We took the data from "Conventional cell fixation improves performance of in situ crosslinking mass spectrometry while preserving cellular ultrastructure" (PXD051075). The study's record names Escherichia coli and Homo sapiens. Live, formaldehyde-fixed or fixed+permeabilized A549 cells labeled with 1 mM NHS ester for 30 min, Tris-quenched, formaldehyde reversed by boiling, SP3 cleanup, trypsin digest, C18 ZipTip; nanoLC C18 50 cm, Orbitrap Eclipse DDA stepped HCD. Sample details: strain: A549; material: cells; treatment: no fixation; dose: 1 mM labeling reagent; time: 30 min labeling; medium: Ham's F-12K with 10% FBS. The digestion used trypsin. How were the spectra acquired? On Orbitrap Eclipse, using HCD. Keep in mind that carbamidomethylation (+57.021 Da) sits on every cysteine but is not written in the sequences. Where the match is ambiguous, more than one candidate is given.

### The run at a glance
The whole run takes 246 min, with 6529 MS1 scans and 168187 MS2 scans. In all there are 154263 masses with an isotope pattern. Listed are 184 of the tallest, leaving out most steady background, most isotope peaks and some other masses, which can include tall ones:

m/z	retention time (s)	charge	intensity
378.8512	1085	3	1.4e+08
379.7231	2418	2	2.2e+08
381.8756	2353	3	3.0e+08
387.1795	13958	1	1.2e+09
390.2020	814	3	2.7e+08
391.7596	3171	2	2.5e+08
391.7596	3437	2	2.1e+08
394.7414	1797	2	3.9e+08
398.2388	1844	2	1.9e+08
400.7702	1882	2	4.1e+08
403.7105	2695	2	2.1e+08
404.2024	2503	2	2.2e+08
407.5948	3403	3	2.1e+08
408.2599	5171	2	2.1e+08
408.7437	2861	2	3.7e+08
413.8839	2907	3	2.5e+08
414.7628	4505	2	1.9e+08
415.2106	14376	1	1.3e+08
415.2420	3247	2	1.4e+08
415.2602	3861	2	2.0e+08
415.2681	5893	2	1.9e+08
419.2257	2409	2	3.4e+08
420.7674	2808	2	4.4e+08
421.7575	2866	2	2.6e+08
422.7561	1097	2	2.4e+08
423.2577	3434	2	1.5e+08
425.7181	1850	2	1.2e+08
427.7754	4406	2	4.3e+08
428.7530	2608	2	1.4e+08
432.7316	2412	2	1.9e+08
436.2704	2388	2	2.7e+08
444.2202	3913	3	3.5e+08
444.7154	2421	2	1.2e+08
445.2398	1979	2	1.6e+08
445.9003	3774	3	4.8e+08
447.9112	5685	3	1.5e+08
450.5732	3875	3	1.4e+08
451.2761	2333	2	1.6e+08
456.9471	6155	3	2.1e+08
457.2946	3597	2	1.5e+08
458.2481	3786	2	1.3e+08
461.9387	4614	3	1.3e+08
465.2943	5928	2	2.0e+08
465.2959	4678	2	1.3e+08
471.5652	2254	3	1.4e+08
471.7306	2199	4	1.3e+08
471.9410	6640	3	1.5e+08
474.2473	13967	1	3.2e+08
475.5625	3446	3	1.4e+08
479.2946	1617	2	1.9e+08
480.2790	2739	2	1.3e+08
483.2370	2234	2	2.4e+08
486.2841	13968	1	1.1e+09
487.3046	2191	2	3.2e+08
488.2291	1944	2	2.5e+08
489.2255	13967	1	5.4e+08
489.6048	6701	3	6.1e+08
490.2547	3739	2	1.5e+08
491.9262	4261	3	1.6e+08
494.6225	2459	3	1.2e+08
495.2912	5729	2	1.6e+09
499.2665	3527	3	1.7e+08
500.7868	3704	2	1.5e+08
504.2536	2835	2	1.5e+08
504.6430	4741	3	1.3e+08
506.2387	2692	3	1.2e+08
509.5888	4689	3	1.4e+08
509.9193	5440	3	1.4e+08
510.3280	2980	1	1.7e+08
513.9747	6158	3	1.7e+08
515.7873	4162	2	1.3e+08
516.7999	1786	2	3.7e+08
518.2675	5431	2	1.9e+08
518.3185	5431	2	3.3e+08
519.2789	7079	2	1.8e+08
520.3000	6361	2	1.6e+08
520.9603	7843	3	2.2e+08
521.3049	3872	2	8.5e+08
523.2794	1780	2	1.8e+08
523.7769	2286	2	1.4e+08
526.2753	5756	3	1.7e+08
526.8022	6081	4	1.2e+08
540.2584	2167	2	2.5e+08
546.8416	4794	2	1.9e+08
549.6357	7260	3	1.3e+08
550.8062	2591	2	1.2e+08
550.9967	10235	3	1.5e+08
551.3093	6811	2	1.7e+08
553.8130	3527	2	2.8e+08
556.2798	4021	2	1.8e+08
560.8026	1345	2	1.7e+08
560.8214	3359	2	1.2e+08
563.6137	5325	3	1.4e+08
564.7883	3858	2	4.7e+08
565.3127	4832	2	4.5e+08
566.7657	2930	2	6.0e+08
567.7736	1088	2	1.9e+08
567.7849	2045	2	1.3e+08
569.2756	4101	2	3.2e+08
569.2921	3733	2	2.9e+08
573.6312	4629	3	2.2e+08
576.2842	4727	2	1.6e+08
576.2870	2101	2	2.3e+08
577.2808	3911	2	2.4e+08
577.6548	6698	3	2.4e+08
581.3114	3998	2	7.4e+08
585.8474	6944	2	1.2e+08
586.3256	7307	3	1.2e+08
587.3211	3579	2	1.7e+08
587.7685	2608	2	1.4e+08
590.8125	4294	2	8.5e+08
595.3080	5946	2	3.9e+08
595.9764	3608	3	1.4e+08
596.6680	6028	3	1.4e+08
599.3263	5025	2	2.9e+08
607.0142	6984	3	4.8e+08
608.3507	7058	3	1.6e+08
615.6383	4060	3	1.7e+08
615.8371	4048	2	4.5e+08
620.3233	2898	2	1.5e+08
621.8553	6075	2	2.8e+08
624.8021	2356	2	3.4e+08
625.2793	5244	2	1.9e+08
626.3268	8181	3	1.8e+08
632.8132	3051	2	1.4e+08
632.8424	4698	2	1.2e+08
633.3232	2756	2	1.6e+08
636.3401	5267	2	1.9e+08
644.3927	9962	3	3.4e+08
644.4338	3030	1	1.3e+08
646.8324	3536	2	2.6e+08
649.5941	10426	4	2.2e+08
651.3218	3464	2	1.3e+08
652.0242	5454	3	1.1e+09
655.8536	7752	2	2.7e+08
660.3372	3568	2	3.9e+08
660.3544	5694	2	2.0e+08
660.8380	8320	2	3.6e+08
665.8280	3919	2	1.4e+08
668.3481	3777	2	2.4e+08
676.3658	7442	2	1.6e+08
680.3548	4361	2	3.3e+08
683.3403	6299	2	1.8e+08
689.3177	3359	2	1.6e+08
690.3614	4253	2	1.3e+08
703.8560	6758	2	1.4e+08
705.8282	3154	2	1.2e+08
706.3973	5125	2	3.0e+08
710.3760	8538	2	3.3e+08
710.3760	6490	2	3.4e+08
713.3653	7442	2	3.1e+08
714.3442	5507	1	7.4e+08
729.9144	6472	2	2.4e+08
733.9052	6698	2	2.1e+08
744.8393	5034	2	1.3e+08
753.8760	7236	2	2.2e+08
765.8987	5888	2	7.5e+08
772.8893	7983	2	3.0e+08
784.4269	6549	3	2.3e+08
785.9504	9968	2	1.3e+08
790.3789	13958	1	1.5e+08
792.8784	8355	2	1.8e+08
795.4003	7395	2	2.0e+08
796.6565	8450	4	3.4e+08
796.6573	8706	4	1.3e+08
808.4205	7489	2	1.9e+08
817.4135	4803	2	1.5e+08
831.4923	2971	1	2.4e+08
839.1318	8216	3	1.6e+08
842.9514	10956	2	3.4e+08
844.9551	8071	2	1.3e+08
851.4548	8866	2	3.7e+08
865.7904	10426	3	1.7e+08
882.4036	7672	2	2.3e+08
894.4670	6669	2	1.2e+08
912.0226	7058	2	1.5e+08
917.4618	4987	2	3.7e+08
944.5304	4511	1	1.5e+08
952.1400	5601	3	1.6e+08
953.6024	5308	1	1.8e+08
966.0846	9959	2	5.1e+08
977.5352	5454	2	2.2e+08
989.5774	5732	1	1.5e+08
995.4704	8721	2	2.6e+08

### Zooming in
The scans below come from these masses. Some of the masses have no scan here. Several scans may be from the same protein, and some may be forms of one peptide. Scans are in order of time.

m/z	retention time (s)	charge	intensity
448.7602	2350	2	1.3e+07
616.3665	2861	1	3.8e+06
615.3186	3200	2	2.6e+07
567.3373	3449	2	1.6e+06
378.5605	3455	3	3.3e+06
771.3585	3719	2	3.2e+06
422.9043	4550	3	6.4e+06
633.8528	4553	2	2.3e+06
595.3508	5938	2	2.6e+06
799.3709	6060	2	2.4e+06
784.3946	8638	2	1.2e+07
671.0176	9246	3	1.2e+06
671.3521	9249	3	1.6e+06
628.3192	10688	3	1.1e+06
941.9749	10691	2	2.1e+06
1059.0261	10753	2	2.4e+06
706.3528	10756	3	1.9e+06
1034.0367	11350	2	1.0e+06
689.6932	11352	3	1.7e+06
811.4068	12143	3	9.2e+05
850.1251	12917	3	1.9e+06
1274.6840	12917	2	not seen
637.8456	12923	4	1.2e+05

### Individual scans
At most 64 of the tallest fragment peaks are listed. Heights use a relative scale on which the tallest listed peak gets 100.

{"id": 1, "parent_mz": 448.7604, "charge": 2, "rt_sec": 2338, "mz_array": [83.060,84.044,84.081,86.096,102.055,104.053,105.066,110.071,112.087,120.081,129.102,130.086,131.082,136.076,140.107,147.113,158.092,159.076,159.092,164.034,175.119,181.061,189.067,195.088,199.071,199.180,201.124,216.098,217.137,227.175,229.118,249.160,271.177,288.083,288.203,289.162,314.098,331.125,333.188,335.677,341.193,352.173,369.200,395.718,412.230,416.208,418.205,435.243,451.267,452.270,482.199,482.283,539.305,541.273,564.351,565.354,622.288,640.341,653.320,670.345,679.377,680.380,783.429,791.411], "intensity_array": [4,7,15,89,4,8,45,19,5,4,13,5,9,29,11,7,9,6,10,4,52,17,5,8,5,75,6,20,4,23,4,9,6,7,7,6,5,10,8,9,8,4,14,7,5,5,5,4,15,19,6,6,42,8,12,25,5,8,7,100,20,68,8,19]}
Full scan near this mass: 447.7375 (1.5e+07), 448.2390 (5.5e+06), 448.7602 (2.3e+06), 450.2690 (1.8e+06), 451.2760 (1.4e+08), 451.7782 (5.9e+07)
Matched peaks: y1 = 175.119, y3 = 369.200, y4 = 482.283, y5 = 539.305, y6 = 670.345, y6++ = 335.677, y7 = 783.429, b2 = 227.175, y1-NH3 = 158.092, y3-NH3 = 352.173, y6-NH3 = 653.320, a2 = 199.180, GH internal = 195.088, imm. L/I = 86.096, imm. M = 104.053, imm. H = 110.071, imm. R-NH3 = 112.087
Peptide candidates:
1. LIMGIGHR [0.99]

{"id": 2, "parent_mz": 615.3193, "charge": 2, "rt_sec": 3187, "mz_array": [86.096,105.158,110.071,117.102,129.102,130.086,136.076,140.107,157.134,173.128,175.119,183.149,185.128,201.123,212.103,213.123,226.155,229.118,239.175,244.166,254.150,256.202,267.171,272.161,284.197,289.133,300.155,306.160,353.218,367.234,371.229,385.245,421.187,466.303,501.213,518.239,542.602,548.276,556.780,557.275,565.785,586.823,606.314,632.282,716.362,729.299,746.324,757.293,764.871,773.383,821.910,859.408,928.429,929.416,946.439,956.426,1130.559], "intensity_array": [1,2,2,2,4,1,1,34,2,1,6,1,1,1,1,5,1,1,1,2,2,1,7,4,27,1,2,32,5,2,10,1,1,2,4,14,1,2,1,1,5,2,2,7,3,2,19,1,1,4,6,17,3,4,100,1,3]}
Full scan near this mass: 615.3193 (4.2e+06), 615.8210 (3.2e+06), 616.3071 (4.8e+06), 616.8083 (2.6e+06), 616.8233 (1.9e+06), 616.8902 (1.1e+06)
Matched peaks: y1 = 175.119, y2 = 306.160, y3 = 421.187, y4 = 518.239, y5 = 632.282, y6 = 746.324, y7 = 859.408, y8 = 946.439, y9 = 1130.559, y9++ = 565.785, b2 = 284.197, b3 = 371.229, y2-NH3 = 289.133, y4-NH3 = 501.213, y6-NH3 = 729.299, y8-H2O = 928.429, y8-NH3 = 929.416, y9-H2O++ = 556.780, y9-NH3++ = 557.275, b2-NH3 = 267.171, b3-H2O = 353.218, b4-H2O = 466.303, a2 = 256.202, parent-H2O++ = 606.314, SI-CO internal = 173.128, SI internal = 201.123, NP internal = 212.103, K(prop)S-CO internal = 244.166, K(prop)S-H2O internal = 254.150, K(prop)S internal = 272.161, K(prop)SI-H2O internal = 367.234, K(prop)SI internal = 385.245, imm. L/I = 86.096
Peptide candidates:
1. VK(prop)SINNPDMR [0.90]

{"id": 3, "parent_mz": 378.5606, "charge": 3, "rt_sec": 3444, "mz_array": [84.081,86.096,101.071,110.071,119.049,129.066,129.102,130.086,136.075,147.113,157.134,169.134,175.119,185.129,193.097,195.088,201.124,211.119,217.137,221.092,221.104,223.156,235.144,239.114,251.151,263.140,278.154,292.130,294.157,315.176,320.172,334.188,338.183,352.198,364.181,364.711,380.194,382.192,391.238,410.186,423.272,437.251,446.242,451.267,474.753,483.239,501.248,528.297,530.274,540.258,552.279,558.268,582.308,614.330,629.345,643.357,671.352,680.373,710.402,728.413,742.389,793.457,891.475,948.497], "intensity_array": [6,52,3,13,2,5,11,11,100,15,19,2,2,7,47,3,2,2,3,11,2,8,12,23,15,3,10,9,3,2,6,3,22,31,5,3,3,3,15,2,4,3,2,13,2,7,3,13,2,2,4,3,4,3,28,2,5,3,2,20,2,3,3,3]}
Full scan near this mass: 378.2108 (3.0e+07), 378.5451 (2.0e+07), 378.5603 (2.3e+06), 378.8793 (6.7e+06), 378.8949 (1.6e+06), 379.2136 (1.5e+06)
Matched peaks: y1 = 175.119, y3 = 437.251, y4 = 552.279, y5 = 680.373, y6 = 793.457, imm. K-NH3 = 84.081, imm. L/I = 86.096, imm. Q = 101.071, imm. Y = 136.075
Peptide candidates:
1. VQILKDYVR [0.95]

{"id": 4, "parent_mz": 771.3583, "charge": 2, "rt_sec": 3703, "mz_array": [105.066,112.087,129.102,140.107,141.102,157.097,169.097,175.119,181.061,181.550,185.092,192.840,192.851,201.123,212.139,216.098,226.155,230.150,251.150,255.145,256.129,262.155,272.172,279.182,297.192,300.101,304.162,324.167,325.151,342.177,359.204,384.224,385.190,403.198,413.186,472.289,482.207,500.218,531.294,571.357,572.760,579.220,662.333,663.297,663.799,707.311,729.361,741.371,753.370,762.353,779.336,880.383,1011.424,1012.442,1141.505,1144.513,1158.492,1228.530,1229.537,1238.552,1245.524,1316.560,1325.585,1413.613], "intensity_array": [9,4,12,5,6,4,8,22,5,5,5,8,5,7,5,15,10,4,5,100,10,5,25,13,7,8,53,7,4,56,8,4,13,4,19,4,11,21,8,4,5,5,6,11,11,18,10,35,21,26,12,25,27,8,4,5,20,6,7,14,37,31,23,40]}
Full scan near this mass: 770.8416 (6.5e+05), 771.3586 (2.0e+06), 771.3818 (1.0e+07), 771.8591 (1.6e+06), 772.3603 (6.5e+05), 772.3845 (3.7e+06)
Matched peaks: y1 = 175.119, y2 = 304.162, y4 = 579.220, y6 = 779.336, y7 = 880.383, y8 = 1011.424, y9 = 1158.492, y10 = 1245.524, y11 = 1316.560, y12 = 1413.613, y12++ = 707.311, b2 = 226.155, b3 = 297.192, b4 = 384.224, b5 = 531.294, b6 = 662.333, b11 = 1238.552, b3-H2O = 279.182, parent-H2O++ = 762.353, PA-CO internal = 141.102, PA internal = 169.097, SI internal = 201.123, PAS internal = 256.129, PASF internal = 403.198, imm. R-NH3 = 112.087
Peptide candidates:
1. KPASFMTSICDER [0.99]

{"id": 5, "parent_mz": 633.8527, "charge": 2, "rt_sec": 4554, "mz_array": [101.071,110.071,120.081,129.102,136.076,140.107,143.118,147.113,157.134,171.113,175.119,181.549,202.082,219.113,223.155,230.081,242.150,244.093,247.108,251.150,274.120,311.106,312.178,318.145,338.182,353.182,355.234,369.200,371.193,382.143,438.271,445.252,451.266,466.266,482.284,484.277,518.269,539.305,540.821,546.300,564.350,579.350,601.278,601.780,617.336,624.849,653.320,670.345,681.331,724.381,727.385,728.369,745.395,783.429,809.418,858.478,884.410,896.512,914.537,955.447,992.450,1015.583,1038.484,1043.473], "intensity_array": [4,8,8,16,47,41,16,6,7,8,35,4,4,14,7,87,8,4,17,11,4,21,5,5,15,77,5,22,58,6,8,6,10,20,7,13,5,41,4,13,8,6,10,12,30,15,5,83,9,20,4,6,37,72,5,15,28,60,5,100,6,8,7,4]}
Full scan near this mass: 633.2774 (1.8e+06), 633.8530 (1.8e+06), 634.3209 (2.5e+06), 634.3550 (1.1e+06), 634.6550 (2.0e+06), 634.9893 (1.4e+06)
Compared with scan 1, the neutral mass is about 370.18 Da heavier. Shared peaks include that scan's y1, y3, y4, y5, y6 and y7.
Matched peaks: y1 = 175.119, y2 = 312.178, y3 = 369.200, y4 = 482.284, y5 = 539.305, y6 = 670.345, y7 = 783.429, y8 = 896.512, y9++ = 540.821, b3 = 371.193, b4 = 484.277, y6-NH3 = 653.320, b3-H2O = 353.182, b4-H2O = 466.266, b5-H2O = 579.350, parent-H2O++ = 624.849, GI-CO internal = 143.118, GI internal = 171.113, GK(prop) internal = 242.150, GK(prop)L internal = 355.234, imm. H = 110.071
Peptide candidates:
1. EGK(prop)LIMGIGHR [0.90]

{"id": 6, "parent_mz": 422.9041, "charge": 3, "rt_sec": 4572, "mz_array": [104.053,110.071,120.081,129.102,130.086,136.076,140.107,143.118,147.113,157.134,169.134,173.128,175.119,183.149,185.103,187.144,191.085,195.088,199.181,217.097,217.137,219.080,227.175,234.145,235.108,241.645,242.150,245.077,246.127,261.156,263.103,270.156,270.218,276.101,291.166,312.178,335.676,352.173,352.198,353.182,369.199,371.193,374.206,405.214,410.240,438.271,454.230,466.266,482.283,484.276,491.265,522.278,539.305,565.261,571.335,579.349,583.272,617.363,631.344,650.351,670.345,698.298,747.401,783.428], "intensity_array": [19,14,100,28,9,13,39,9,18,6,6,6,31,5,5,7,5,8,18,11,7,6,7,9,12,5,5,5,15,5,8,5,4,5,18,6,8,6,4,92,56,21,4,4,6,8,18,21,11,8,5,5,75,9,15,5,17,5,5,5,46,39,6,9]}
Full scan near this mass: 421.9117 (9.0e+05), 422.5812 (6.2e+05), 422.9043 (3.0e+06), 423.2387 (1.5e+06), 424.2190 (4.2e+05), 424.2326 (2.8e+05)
The same neutral mass as scan 5, in a different charge state and at about the same time. The peaks in common include that scan's b4, y1, y2, y3, y4, y5, y6 and y7.
Matched peaks: y1 = 175.119, y2 = 312.178, y3 = 369.199, y3++ = 185.103, y4 = 482.283, y4++ = 241.645, y5 = 539.305, y5++ = 270.156, y6 = 670.345, y6++ = 335.676, y7 = 783.428, b3 = 371.193, b4 = 484.276, y3-NH3 = 352.173, y5-NH3 = 522.278, b3-H2O = 353.182, b4-H2O = 466.266, b5-H2O = 579.349, GH internal = 195.088, LI-CO internal = 199.181, LI internal = 227.175, GK(prop) internal = 242.150, imm. M = 104.053, imm. H = 110.071
Peptide candidates:
1. EGK(prop)LIMGIGHR [0.85]
2. something else [0.15]

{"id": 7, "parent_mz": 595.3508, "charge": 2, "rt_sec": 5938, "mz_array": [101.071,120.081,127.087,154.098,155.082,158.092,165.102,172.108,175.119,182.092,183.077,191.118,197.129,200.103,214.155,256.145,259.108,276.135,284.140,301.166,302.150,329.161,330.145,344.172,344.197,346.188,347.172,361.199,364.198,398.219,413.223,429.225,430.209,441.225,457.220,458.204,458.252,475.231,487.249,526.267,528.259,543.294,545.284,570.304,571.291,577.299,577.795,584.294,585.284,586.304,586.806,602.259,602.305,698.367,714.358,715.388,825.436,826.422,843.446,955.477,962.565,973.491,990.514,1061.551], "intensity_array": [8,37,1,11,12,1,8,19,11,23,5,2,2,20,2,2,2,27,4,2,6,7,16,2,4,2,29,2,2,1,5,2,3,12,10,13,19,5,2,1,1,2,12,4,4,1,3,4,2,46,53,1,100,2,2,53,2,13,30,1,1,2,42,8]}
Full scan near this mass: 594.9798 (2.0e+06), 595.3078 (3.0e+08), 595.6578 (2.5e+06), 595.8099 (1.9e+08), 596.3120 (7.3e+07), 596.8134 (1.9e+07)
Matched peaks: no ion series assigned
Peptide candidates: not identified

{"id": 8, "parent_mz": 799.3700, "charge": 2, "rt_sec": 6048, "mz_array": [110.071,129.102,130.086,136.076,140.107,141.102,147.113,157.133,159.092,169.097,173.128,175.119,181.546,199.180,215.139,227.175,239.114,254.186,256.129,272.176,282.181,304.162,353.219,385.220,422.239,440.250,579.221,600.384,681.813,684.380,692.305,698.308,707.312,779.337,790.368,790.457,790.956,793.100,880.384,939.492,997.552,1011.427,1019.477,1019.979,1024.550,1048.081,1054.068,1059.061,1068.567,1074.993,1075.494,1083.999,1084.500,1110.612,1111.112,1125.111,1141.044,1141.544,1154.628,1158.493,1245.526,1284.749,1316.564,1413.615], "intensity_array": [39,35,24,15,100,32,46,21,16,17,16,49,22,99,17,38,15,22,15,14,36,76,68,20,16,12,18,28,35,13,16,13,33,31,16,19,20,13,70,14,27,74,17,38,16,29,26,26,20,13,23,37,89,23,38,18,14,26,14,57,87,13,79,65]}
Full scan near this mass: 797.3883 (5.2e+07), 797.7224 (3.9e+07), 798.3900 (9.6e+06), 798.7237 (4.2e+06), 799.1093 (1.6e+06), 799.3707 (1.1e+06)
Compared with scan 4, the neutral mass is about 56.02 Da heavier. Recurring here: scan 4's y6, y7, y8, y9, y10, y11, y12 and y12++. Moved by the same mass: that scan's b2 to 282.181, b3 to 353.219, b4 to 440.250.
Matched peaks: y1 = 175.119, y2 = 304.162, y4 = 579.221, y5 = 692.305, y6 = 779.337, y7 = 880.384, y8 = 1011.427, y9 = 1158.493, y10 = 1245.526, y11 = 1316.564, y12 = 1413.615, y12++ = 707.312, b2 = 282.181, b3 = 353.219, b4 = 440.250, y12-H2O++ = 698.308, b4-H2O = 422.239, a1 = 157.133, a2 = 254.186, parent-H2O++ = 790.368, PA-CO internal = 141.102, PA internal = 169.097, PAS internal = 256.129
Peptide candidates:
1. K(prop)PASFMTSICDER [0.90]

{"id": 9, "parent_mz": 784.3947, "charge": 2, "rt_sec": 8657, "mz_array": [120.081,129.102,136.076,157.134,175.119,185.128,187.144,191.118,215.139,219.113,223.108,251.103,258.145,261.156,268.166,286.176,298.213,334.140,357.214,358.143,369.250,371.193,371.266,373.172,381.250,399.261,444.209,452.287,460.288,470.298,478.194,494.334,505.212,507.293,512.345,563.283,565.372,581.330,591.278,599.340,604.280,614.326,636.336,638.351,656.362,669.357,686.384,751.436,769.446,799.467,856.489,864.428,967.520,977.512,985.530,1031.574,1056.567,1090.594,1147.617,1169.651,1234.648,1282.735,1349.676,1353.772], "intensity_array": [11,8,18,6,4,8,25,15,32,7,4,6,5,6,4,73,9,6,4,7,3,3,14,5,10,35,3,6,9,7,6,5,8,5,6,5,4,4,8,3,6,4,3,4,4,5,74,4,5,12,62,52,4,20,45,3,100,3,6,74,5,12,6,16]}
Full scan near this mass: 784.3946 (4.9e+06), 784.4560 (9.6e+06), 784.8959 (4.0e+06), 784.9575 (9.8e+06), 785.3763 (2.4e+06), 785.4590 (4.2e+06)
Matched peaks: y2 = 261.156, y4 = 507.293, y5 = 636.336, y7 = 864.428, y8 = 977.512, y9 = 1090.594, y10 = 1147.617, y11 = 1234.648, y12 = 1349.676, b2 = 219.113, b3 = 334.140, b5 = 478.194, b6 = 591.278, y1-H2O = 129.102, a2 = 191.118, a6 = 563.283, imm. F = 120.081
Peptide candidates:
1. AFDSGIIPMEFVNK [0.99]
Probable second peptide in the scan: TIAIIAEGIPEALTR, charge 2, m/z 784.46; its peaks: y1 = 175.119, b2 = 215.139, b3 = 286.176, b4 = 399.261, y4 = 460.288, b5 = 512.345, y6 = 686.384, b8 = 769.446, y7 = 799.467, y8 = 856.489, y9 = 985.530, y10 = 1056.567, y11 = 1169.651, y12 = 1282.735, y13 = 1353.772

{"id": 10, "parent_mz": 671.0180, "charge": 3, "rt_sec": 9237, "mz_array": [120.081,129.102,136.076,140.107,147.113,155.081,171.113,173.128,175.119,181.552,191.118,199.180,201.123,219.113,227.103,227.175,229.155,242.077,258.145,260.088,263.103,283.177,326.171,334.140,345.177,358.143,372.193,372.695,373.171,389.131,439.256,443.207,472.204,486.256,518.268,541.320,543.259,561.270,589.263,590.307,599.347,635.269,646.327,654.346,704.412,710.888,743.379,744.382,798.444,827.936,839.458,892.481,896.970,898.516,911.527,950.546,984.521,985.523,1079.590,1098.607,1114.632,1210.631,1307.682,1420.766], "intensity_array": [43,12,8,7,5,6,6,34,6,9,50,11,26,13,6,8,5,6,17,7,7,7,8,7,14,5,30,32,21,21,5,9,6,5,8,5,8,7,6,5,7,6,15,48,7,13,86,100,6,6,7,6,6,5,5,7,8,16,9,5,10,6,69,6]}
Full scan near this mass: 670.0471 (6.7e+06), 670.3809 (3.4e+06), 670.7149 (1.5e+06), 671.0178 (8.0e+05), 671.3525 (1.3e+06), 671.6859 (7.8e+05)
Matched peaks: y1 = 147.113, y5 = 704.412, y7 = 950.546, y8 = 1079.590, y9 = 1210.631, y10 = 1307.682, y10++ = 654.346, y11 = 1420.766, y11++ = 710.888, y14++ = 839.458, y15++ = 896.970, b2 = 219.113, b3 = 334.140, y1-H2O = 129.102, a2 = 191.118, DSG-H2O internal = 242.077, SGI internal = 258.145, DSG internal = 260.088, PME internal = 358.143, DSGI internal = 373.171, imm. F = 120.081
Peptide candidates:
1. AFDSGIIPMEFVNKMK(prop)K [0.45]
2. AFDSGIIPMEFVNK(prop)MKK [0.45]
The doubt is over which residue is modified.

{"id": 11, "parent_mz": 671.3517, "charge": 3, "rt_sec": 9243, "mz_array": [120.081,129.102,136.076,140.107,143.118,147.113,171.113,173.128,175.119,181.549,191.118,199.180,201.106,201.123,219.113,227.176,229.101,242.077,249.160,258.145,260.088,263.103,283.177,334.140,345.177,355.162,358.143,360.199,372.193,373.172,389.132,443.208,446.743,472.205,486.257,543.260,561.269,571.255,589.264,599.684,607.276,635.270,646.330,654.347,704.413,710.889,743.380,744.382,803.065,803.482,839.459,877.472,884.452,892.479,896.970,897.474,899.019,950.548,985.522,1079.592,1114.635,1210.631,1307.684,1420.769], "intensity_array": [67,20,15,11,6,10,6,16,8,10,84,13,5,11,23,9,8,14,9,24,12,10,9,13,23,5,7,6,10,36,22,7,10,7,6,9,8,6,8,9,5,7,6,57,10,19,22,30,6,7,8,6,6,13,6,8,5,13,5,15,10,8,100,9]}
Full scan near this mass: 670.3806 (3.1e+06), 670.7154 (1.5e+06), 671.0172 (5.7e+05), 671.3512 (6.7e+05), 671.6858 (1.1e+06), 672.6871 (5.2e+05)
Matched peaks: y1 = 147.113, y5 = 704.413, y6 = 803.482, y7 = 950.548, y8 = 1079.592, y9 = 1210.631, y10 = 1307.684, y10++ = 654.347, y11 = 1420.769, y11++ = 710.889, y14++ = 839.459, y15++ = 896.970, b2 = 219.113, b3 = 334.140, y1-H2O = 129.102, a2 = 191.118, GI-CO internal = 143.118, GI internal = 171.113, II-CO internal = 199.180, PM-CO internal = 201.106, II internal = 227.176, PM internal = 229.101, DSG-H2O internal = 242.077, SGI internal = 258.145, DSG internal = 260.088, FD internal = 263.103, PME internal = 358.143, DSGI internal = 373.172, imm. F = 120.081, y15++ isotope = 897.474
Peptide candidates:
1. AFDSGIIPMEFVNK(prop)MKK selected as M+1 [0.40]
2. AFDSGIIPMEFVNKMK(prop)K selected as M+1 [0.35]
3. something else [0.25]
The doubt is over which residue is modified.

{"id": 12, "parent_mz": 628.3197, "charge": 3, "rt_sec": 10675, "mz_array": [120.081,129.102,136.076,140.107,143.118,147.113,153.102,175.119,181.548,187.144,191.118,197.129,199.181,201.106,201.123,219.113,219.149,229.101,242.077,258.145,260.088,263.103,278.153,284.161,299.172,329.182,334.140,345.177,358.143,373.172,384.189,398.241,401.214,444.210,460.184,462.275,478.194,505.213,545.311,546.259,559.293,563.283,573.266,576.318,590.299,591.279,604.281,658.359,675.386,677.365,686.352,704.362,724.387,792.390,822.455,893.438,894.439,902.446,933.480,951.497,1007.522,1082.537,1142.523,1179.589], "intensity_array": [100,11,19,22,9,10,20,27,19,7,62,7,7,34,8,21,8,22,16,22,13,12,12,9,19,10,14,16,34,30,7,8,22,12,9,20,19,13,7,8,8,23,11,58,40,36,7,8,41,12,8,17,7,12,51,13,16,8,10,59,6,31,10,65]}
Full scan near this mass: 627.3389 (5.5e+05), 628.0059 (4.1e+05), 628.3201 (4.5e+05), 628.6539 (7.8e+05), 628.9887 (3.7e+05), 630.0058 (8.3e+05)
Against scan 9, this peptide measures about 315.16 Da heavier. The peaks in common include that scan's b2, b3, b5 and b6. Moved by the same mass: scan 9's y2 to 576.318 (y4 here), y4 to 822.455 (y6 here), y5 to 951.497 (y7 here), y7 to 1179.589 (y9 here).
Matched peaks: y1 = 147.113, y2 = 278.153, y3 = 462.275, y4 = 576.318, y5 = 675.386, y6 = 822.455, y7 = 951.497, y8 = 1082.537, y9 = 1179.589, y9++ = 590.299, b2 = 219.113, b3 = 334.140, b5 = 478.194, b6 = 591.279, b7 = 704.362, y1-H2O = 129.102, y4-NH3 = 559.293, y5-NH3 = 658.359, y7-H2O = 933.480, b5-H2O = 460.184, b6-H2O = 573.266, b7-H2O = 686.352, a2 = 191.118, a6 = 563.283, PM-CO internal = 201.106, PM internal = 229.101, DSG-H2O internal = 242.077, SGI internal = 258.145, DSG internal = 260.088, FD internal = 263.103, NK(prop) internal = 299.172, PME internal = 358.143, DSGI internal = 373.172, VNK(prop) internal = 398.241, PMEF internal = 505.213, FVNK(prop) internal = 545.311, PMEFV internal = 604.281, imm. F = 120.081
Peptide candidates:
1. AFDSGIIPMEFVNK(prop)MK [0.90]

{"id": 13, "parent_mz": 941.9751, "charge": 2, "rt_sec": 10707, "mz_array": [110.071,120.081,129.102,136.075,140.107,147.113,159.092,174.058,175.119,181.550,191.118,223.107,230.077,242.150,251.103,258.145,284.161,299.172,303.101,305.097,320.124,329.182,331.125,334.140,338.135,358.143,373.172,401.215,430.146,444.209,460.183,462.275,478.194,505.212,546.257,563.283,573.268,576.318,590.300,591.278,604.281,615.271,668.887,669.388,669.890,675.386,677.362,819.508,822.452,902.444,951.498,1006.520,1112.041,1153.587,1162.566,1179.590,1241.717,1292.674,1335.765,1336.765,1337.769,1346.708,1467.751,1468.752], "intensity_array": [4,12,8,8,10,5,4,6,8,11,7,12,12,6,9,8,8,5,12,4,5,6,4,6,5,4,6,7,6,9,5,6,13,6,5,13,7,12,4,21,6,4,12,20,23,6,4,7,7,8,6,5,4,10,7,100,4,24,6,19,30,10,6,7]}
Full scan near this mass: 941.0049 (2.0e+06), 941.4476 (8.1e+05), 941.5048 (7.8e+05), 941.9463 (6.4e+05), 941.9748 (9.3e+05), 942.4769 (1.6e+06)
Same neutral mass as scan 12, at another charge. The peaks in common include scan 12's y1, y3, y4, y5, y6, y7, y9 and y9++.
Matched peaks: y1 = 147.113, y3 = 462.275, y4 = 576.318, y5 = 675.386, y6 = 822.452, y7 = 951.498, y9 = 1179.590, y9++ = 590.300, y10 = 1292.674, b3 = 334.140, b5 = 478.194, b6 = 591.278, y1-H2O = 129.102, y9-NH3 = 1162.566, b5-H2O = 460.183, b6-H2O = 573.268, a2 = 191.118, a6 = 563.283, SGI internal = 258.145, PME internal = 358.143, DSGI internal = 373.172, PMEF internal = 505.212, PMEFV internal = 604.281, imm. F = 120.081
Peptide candidates:
1. AFDSGIIPMEFVNK(prop)MK [0.85]
2. something else [0.15]

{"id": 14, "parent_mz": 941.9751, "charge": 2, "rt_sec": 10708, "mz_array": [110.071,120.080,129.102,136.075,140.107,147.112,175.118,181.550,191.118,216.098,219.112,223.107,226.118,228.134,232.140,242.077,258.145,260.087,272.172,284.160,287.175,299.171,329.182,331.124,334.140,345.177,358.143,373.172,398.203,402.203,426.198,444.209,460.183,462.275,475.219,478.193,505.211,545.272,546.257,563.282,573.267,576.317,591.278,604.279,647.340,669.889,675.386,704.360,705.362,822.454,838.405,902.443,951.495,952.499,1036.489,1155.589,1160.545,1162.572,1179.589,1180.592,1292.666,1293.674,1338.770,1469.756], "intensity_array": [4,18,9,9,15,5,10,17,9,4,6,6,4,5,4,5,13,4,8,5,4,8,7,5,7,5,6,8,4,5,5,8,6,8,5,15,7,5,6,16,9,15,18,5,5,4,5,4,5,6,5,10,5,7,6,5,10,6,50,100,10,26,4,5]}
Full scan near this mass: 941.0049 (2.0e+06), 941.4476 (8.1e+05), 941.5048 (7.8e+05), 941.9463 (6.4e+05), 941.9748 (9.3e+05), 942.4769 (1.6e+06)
Same precursor as scan 13 and at about the same time. Recurring here: scan 13's y1, y3, y4, y5, y6, y7, y9 and y10.
Matched peaks: y1 = 147.112, y3 = 462.275, y4 = 576.317, y5 = 675.386, y6 = 822.454, y7 = 951.495, y9 = 1179.589, y10 = 1292.666, b2 = 219.112, b3 = 334.140, b5 = 478.193, b6 = 591.278, b7 = 704.360, y1-H2O = 129.102, y9-NH3 = 1162.572, b5-H2O = 460.183, b6-H2O = 573.267, a2 = 191.118, a6 = 563.282, DSG-H2O internal = 242.077, SGI internal = 258.145, DSG internal = 260.087, PME internal = 358.143, DSGI internal = 373.172, PMEF internal = 505.211, PMEFV internal = 604.279, imm. F = 120.080
Peptide candidates:
1. AFDSGIIPMEFVNK(prop)MK [0.90]

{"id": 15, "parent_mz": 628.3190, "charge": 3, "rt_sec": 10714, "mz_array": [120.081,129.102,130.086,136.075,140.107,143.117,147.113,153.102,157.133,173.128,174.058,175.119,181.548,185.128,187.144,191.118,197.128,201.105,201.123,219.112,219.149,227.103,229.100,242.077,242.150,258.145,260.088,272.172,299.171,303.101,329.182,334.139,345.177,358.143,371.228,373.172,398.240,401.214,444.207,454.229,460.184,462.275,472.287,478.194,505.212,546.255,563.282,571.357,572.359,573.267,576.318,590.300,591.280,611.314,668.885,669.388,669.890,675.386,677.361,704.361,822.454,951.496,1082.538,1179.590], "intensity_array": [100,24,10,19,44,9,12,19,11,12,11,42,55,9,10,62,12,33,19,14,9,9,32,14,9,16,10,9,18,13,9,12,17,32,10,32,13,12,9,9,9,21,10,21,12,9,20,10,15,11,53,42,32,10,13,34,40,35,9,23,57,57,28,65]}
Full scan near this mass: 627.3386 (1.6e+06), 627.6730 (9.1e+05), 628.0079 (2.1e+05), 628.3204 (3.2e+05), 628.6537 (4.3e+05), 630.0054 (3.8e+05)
The same neutral mass as scan 13, at another charge and at about the same time. Recurring here: that scan's y1, y3, y4, y5, y6, y7, y9 and y9++.
Matched peaks: y1 = 147.113, y3 = 462.275, y4 = 576.318, y5 = 675.386, y6 = 822.454, y7 = 951.496, y8 = 1082.538, y9 = 1179.590, y9++ = 590.300, b2 = 219.112, b3 = 334.139, b5 = 478.194, b6 = 591.280, b7 = 704.361, y1-H2O = 129.102, y1-NH3 = 130.086, b5-H2O = 460.184, b6-H2O = 573.267, a2 = 191.118, a6 = 563.282, PM-CO internal = 201.105, PM internal = 229.100, DSG-H2O internal = 242.077, SGI internal = 258.145, DSG internal = 260.088, NK(prop) internal = 299.171, PME internal = 358.143, SGII internal = 371.228, DSGI internal = 373.172, VNK(prop) internal = 398.240, PMEF internal = 505.212, imm. F = 120.081
Peptide candidates:
1. AFDSGIIPMEFVNK(prop)MK [0.90]

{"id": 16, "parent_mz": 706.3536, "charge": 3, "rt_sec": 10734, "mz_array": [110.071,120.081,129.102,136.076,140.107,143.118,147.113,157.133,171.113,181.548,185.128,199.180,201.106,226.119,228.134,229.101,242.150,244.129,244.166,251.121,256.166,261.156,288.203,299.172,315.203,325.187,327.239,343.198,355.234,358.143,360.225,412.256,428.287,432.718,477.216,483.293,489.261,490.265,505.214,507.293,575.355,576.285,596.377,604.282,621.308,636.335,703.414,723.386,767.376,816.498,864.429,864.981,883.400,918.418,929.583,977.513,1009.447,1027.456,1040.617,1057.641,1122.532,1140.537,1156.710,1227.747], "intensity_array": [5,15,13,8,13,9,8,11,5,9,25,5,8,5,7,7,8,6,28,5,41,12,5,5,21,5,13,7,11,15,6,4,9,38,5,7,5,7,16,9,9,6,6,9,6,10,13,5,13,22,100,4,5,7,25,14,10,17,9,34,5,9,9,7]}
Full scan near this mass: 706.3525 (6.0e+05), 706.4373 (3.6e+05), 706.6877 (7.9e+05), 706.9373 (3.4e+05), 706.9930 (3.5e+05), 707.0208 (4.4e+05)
Against scan 9, this peptide measures about 549.26 Da heavier. Shared peaks include that scan's y2, y4, y5, y7 and y8. Shifted by that mass: scan 9's b3 to 883.400 (b7 here), b5 to 1027.456 (b9 here), b6 to 1140.537 (b10 here).
Matched peaks: y1 = 147.113, y2 = 261.156, y3 = 360.225, y4 = 507.293, y5 = 636.335, y6 = 767.376, y7 = 864.429, y7++ = 432.718, y8 = 977.513, y8++ = 489.261, b5 = 621.308, b7 = 883.400, b9 = 1027.456, b10 = 1140.537, y1-H2O = 129.102, y2-NH3 = 244.129, y3-NH3 = 343.198, y4-NH3 = 490.265, b5-NH3 = 604.282, b9-H2O = 1009.447, b10-H2O = 1122.532, a2 = 251.121, GI-CO internal = 143.118, GI internal = 171.113, PM-CO internal = 201.106, PM internal = 229.101, K(prop)A internal = 256.166, PME internal = 358.143, PMEF internal = 505.214, imm. F = 120.081
Peptide candidates:
1. MFSK(prop)AFDSGIIPMEFVNK [0.80]
2. something else [0.20]

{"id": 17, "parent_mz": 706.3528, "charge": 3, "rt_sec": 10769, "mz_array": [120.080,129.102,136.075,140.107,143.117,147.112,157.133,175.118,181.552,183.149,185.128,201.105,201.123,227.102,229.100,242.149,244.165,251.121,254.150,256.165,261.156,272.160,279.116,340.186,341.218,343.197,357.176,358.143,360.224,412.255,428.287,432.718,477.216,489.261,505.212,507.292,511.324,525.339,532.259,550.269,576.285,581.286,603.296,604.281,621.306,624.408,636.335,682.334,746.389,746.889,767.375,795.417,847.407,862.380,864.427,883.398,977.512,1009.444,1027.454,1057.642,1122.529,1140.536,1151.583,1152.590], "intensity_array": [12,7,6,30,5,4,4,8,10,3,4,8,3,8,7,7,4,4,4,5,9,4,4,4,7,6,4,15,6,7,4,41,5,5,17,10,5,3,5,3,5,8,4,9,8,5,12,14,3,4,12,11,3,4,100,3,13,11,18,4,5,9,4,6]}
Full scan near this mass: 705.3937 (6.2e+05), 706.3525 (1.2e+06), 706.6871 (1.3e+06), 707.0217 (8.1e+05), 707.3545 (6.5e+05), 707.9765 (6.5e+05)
Compared with scan 9, the neutral mass is about 549.26 Da heavier. Shared peaks include that scan's y2, y4, y5, y7 and y8. Moved by the same mass: that scan's b3 to 883.398 (b7 here), b5 to 1027.454 (b9 here), b6 to 1140.536 (b10 here).
Matched peaks: y1 = 147.112, y2 = 261.156, y3 = 360.224, y4 = 507.292, y4++ = 254.150, y5 = 636.335, y6 = 767.375, y7 = 864.427, y7++ = 432.718, y8 = 977.512, y8++ = 489.261, b2 = 279.116, b4 = 550.269, b5 = 621.306, b7 = 883.398, b9 = 1027.454, b10 = 1140.536, y1-H2O = 129.102, y3-NH3 = 343.197, y7-NH3 = 847.407, b4-H2O = 532.259, b5-H2O = 603.296, b5-NH3 = 604.281, b9-H2O = 1009.444, b10-H2O = 1122.529, a2 = 251.121, PM-CO internal = 201.105, PM internal = 229.100, SK(prop)-CO internal = 244.165, K(prop)A internal = 256.165, SK(prop) internal = 272.160, PME internal = 358.143, PMEF internal = 505.212, imm. F = 120.080
Peptide candidates:
1. MFSK(prop)AFDSGIIPMEFVNK [0.90]

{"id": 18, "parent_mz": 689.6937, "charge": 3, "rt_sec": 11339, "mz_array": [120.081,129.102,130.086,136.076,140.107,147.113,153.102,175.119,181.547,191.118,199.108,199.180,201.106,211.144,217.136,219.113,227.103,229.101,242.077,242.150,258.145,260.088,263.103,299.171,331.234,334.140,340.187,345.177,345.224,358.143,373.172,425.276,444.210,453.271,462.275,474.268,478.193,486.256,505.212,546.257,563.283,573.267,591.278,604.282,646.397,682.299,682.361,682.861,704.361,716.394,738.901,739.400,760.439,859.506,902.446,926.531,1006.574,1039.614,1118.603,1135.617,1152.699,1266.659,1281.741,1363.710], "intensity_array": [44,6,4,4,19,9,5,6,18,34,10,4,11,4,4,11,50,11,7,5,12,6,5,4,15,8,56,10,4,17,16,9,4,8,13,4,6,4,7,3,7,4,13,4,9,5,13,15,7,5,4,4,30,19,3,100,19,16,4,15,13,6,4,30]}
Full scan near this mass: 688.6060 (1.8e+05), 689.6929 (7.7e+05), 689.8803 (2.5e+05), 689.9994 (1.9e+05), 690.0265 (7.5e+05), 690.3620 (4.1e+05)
Compared with scan 12, the neutral mass is about 184.12 Da heavier. Shared peaks include scan 12's b2, b3, b5, b6, b7 and y1. Moved by the same mass: scan 12's y2 to 462.275 (y3 here), y3 to 646.397 (y4 here), y4 to 760.439 (y5 here), y5 to 859.506 (y6 here), y6 to 1006.574 (y7 here).
Matched peaks: y1 = 147.113, y2 = 331.234, y3 = 462.275, y4 = 646.397, y5 = 760.439, y6 = 859.506, y7 = 1006.574, y8 = 1135.617, y9 = 1266.659, y10 = 1363.710, y10++ = 682.361, y11++ = 738.901, b2 = 219.113, b3 = 334.140, b5 = 478.193, b6 = 591.278, b7 = 704.361, y1-H2O = 129.102, y1-NH3 = 130.086, b6-H2O = 573.267, a2 = 191.118, a6 = 563.283, DSG-H2O internal = 242.077, SGI internal = 258.145, DSG internal = 260.088, PME internal = 358.143, DSGI internal = 373.172, PMEF internal = 505.212, PMEFV internal = 604.282, imm. F = 120.081, y10++ isotope = 682.861, y11++ isotope = 739.400
Peptide candidates:
1. AFDSGIIPMEFVNK(prop)MK(prop)K [0.90]

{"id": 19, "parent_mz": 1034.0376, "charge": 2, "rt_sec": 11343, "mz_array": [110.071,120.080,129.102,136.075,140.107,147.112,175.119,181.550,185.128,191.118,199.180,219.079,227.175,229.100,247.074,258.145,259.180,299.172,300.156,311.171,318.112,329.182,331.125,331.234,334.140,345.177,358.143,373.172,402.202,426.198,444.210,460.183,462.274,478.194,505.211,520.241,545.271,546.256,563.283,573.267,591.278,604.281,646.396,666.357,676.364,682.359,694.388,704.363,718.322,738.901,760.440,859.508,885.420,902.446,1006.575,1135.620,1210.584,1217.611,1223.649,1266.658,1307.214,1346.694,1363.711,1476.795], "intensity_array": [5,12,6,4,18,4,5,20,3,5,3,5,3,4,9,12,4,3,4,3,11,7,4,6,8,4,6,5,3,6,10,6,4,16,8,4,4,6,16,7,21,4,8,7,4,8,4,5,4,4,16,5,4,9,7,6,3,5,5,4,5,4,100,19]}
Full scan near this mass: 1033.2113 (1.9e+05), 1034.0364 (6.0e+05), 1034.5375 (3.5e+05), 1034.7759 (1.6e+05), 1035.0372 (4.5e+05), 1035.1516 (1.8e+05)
The same neutral mass as scan 18, in a different charge state and at about the same time. The peaks in common include that scan's y5, y6, y7, y8, y9, y10, y10++ and y11++.
Matched peaks: y1 = 147.112, y2 = 331.234, y3 = 462.274, y4 = 646.396, y5 = 760.440, y6 = 859.508, y7 = 1006.575, y8 = 1135.620, y9 = 1266.658, y10 = 1363.711, y10++ = 682.359, y11 = 1476.795, y11++ = 738.901, b3 = 334.140, b5 = 478.194, b6 = 591.278, b7 = 704.363, y1-H2O = 129.102, y10-NH3 = 1346.694, b5-H2O = 460.183, b6-H2O = 573.267, a2 = 191.118, a6 = 563.283, a7 = 676.364, II-CO internal = 199.180, II internal = 227.175, PM internal = 229.100, SGI internal = 258.145, NK(prop) internal = 299.172, PME internal = 358.143, DSGI internal = 373.172, PMEF internal = 505.211, PMEFV internal = 604.281, PMEFVN internal = 718.322, imm. F = 120.080
Peptide candidates:
1. AFDSGIIPMEFVNK(prop)MK(prop)K [0.90]

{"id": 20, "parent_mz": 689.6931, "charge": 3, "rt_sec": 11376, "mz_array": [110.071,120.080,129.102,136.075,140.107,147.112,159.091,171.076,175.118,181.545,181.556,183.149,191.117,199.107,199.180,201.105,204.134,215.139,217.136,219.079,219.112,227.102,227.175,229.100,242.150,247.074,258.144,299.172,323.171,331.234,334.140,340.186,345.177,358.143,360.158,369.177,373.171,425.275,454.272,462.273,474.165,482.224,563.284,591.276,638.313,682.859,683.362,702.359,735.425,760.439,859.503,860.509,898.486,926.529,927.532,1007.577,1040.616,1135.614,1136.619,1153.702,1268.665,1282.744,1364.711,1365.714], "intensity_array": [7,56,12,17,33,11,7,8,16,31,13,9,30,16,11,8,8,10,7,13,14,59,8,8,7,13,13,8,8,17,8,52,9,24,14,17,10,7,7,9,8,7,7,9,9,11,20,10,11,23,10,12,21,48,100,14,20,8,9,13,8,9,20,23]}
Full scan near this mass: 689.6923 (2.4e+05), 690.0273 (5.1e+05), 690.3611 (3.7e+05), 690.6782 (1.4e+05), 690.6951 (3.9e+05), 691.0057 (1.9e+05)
Same precursor as scan 18. The peaks in common include that scan's b3, b6, y1, y2, y3, y5, y6 and y8.
Matched peaks: y1 = 147.112, y2 = 331.234, y3 = 462.273, y5 = 760.439, y6 = 859.503, y8 = 1135.614, b2 = 219.112, b3 = 334.140, b6 = 591.276, y1-H2O = 129.102, a2 = 191.117, a6 = 563.284, imm. F = 120.080, y8 isotope = 1136.619
Peptide candidates:
1. AFDSGIIPMEFVNK(prop)MK(prop)K [0.75]
2. something else [0.25]

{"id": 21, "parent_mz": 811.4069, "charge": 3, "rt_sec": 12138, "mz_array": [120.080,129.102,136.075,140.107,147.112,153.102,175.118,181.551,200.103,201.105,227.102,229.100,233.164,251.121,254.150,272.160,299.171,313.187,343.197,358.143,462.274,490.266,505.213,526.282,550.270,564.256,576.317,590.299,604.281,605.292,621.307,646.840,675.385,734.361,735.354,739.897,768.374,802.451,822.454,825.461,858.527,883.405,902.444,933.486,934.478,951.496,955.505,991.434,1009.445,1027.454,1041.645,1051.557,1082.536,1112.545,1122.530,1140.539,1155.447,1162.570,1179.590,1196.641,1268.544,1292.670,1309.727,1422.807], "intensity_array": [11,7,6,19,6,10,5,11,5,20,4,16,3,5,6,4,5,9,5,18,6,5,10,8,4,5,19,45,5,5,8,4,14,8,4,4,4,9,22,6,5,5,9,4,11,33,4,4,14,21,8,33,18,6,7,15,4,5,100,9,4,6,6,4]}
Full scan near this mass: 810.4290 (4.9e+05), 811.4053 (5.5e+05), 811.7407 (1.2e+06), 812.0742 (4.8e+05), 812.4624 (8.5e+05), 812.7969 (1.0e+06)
Relative to scan 17, this peptide measures about 315.16 Da heavier. Recurring here: scan 17's b4, b5, b7, b9, b10 and y1. Shifted by that mass: that scan's y2 to 576.317 (y4 here), y3 to 675.385 (y5 here), y4 to 822.454 (y6 here), y5 to 951.496 (y7 here), y6 to 1082.536 (y8 here).
Matched peaks: y1 = 147.112, y3 = 462.274, y4 = 576.317, y5 = 675.385, y6 = 822.454, y7 = 951.496, y8 = 1082.536, y9 = 1179.590, y9++ = 590.299, y10 = 1292.670, y10++ = 646.840, b4 = 550.270, b5 = 621.307, b6 = 768.374, b7 = 883.405, b9 = 1027.454, b10 = 1140.539, y1-H2O = 129.102, y7-H2O = 933.486, y7-NH3 = 934.478, y9-NH3 = 1162.570, b5-NH3 = 604.281, b9-H2O = 1009.445, b10-H2O = 1122.530, a2 = 251.121, a10 = 1112.545, PM-CO internal = 201.105, PM internal = 229.100, SK(prop)-H2O internal = 254.150, SK(prop) internal = 272.160, NK(prop) internal = 299.171, SK(prop)A internal = 343.197, PME internal = 358.143, FSK(prop)A internal = 490.266, PMEF internal = 505.213, imm. F = 120.080
Peptide candidates:
1. MFSK(prop)AFDSGIIPMEFVNK(prop)MK [0.90]

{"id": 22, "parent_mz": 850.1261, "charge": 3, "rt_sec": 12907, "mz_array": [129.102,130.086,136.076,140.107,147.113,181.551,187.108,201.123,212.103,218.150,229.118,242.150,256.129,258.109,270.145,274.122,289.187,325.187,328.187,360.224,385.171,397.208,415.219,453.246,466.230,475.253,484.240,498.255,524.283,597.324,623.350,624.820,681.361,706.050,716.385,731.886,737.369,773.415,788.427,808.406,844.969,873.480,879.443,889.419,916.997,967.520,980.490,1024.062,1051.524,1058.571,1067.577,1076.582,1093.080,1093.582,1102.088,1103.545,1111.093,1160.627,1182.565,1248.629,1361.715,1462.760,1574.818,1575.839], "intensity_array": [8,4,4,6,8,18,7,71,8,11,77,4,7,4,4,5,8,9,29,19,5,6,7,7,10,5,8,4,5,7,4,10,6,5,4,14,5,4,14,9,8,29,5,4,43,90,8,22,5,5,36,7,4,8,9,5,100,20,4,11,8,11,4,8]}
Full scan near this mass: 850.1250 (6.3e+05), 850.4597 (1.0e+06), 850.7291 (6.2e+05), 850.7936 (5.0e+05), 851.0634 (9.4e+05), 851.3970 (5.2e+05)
Matched peaks: y1 = 147.113, y2 = 218.150, y3 = 289.187, y4 = 360.224, y5 = 475.253, y9 = 773.415, y11 = 1076.582, y13 = 1248.629, y13++ = 624.820, y14 = 1361.715, y14++ = 681.361, y15 = 1462.760, y15++ = 731.886, y16 = 1575.839, y16++ = 788.427, y17++ = 844.969, y18++ = 873.480, y20++ = 967.520, y21++ = 1024.062, y22++ = 1067.577, y23++ = 1111.093, y24++ = 1160.627, b2 = 229.118, b3 = 328.187, b4 = 415.219, b7 = 716.385, b18++ = 916.997, y1-H2O = 129.102, y1-NH3 = 130.086, y11-H2O = 1058.571, y23-H2O++ = 1102.088, b4-H2O = 397.208, b5-H2O = 484.240, b6-H2O = 597.324, a2 = 201.123, VS internal = 187.108, GAL internal = 242.150, DAA internal = 258.109
Peptide candidates:
1. DLVSSLTSGLLTIGDRFGGALDAAAK [0.99]
Probable second peptide in the scan: LCYVALDFEQEMATAASSSSLEK, charge 3, m/z 850.73; its peaks: b2 = 274.122, y7 = 737.369, y8 = 808.406, y9 = 879.443, y10 = 980.490, y11 = 1051.524, y12 = 1182.565

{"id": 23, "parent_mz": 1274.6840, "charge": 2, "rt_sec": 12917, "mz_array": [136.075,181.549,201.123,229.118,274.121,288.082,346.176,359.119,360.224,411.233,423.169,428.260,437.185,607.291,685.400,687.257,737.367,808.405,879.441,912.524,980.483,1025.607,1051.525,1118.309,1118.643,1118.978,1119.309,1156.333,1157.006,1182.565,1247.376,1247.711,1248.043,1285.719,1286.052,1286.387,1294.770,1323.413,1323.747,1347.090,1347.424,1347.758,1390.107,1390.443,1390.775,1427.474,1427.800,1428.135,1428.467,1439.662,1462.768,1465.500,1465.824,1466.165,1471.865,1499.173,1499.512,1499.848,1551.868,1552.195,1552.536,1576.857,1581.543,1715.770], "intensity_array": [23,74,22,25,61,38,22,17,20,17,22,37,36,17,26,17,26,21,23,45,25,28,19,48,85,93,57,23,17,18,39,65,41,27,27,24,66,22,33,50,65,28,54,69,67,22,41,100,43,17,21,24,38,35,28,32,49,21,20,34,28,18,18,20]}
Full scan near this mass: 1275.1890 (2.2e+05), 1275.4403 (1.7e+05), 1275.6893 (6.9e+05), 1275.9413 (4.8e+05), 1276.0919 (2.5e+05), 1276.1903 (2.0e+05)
The same neutral mass as scan 22, at another charge and at about the same time. Shared peaks include that scan's b2, y4 and y15.
Matched peaks: y4 = 360.224, y15 = 1462.768, b2 = 229.118, a2 = 201.123
Peptide candidates:
1. DLVSSLTSGLLTIGDRFGGALDAAAK [0.60]
2. something else [0.40]
Probable second peptide in the scan: LCYVALDFEQEMATAASSSSLEK, charge 2, m/z 1275.59; its peaks: b2 = 274.121, b3 = 437.185, b5 = 607.291, y7 = 737.367, y8 = 808.405, y9 = 879.441, y10 = 980.483, y11 = 1051.525, y12 = 1182.565, y14 = 1439.662, y16 = 1715.770

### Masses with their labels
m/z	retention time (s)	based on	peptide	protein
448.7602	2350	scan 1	LIMGIGHR	ACLY
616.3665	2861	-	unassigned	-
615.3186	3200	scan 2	VK(prop)SINNPDMR	ACLY
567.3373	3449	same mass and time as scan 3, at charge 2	VQILKDYVR	ACLY
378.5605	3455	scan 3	VQILKDYVR	ACLY
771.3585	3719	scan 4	KPASFMTSICDER	ACLY
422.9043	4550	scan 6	EGK(prop)LIMGIGHR	ACLY
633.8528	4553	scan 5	EGK(prop)LIMGIGHR	ACLY
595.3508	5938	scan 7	unassigned	-
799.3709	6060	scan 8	K(prop)PASFMTSICDER	ACLY
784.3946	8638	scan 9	AFDSGIIPMEFVNK	ACLY
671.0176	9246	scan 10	AFDSGIIPMEFVNKMK(prop)K (site uncertain)	ACLY
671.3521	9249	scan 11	AFDSGIIPMEFVNK(prop)MKK selected as M+1 (only a guess)	ACLY, if the peptide is right
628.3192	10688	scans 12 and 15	AFDSGIIPMEFVNK(prop)MK	ACLY
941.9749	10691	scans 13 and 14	AFDSGIIPMEFVNK(prop)MK	ACLY
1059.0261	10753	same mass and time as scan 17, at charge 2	MFSK(prop)AFDSGIIPMEFVNK	ACLY
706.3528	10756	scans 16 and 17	MFSK(prop)AFDSGIIPMEFVNK	ACLY
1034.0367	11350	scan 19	AFDSGIIPMEFVNK(prop)MK(prop)K	ACLY
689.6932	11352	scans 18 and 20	AFDSGIIPMEFVNK(prop)MK(prop)K	ACLY
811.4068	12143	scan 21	MFSK(prop)AFDSGIIPMEFVNK(prop)MK	ACLY
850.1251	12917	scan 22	DLVSSLTSGLLTIGDRFGGALDAAAK	ACLY
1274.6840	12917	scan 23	DLVSSLTSGLLTIGDRFGGALDAAAK (uncertain)	ACLY, if the peptide is right
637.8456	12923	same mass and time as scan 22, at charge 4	DLVSSLTSGLLTIGDRFGGALDAAAK	ACLY

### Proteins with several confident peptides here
- Scans 1, 2, 3, 4, 5, 6, 8, 9, 10, 12, 13, 14, 15, 17, 18, 19, 21 and 22: 11 peptides of ATP-citrate synthase (ACLY, P53396). These scans cover residues 836-848 and 919-995 of its 1101 residues. Scans 11, 16, 20 and 23 may belong here too.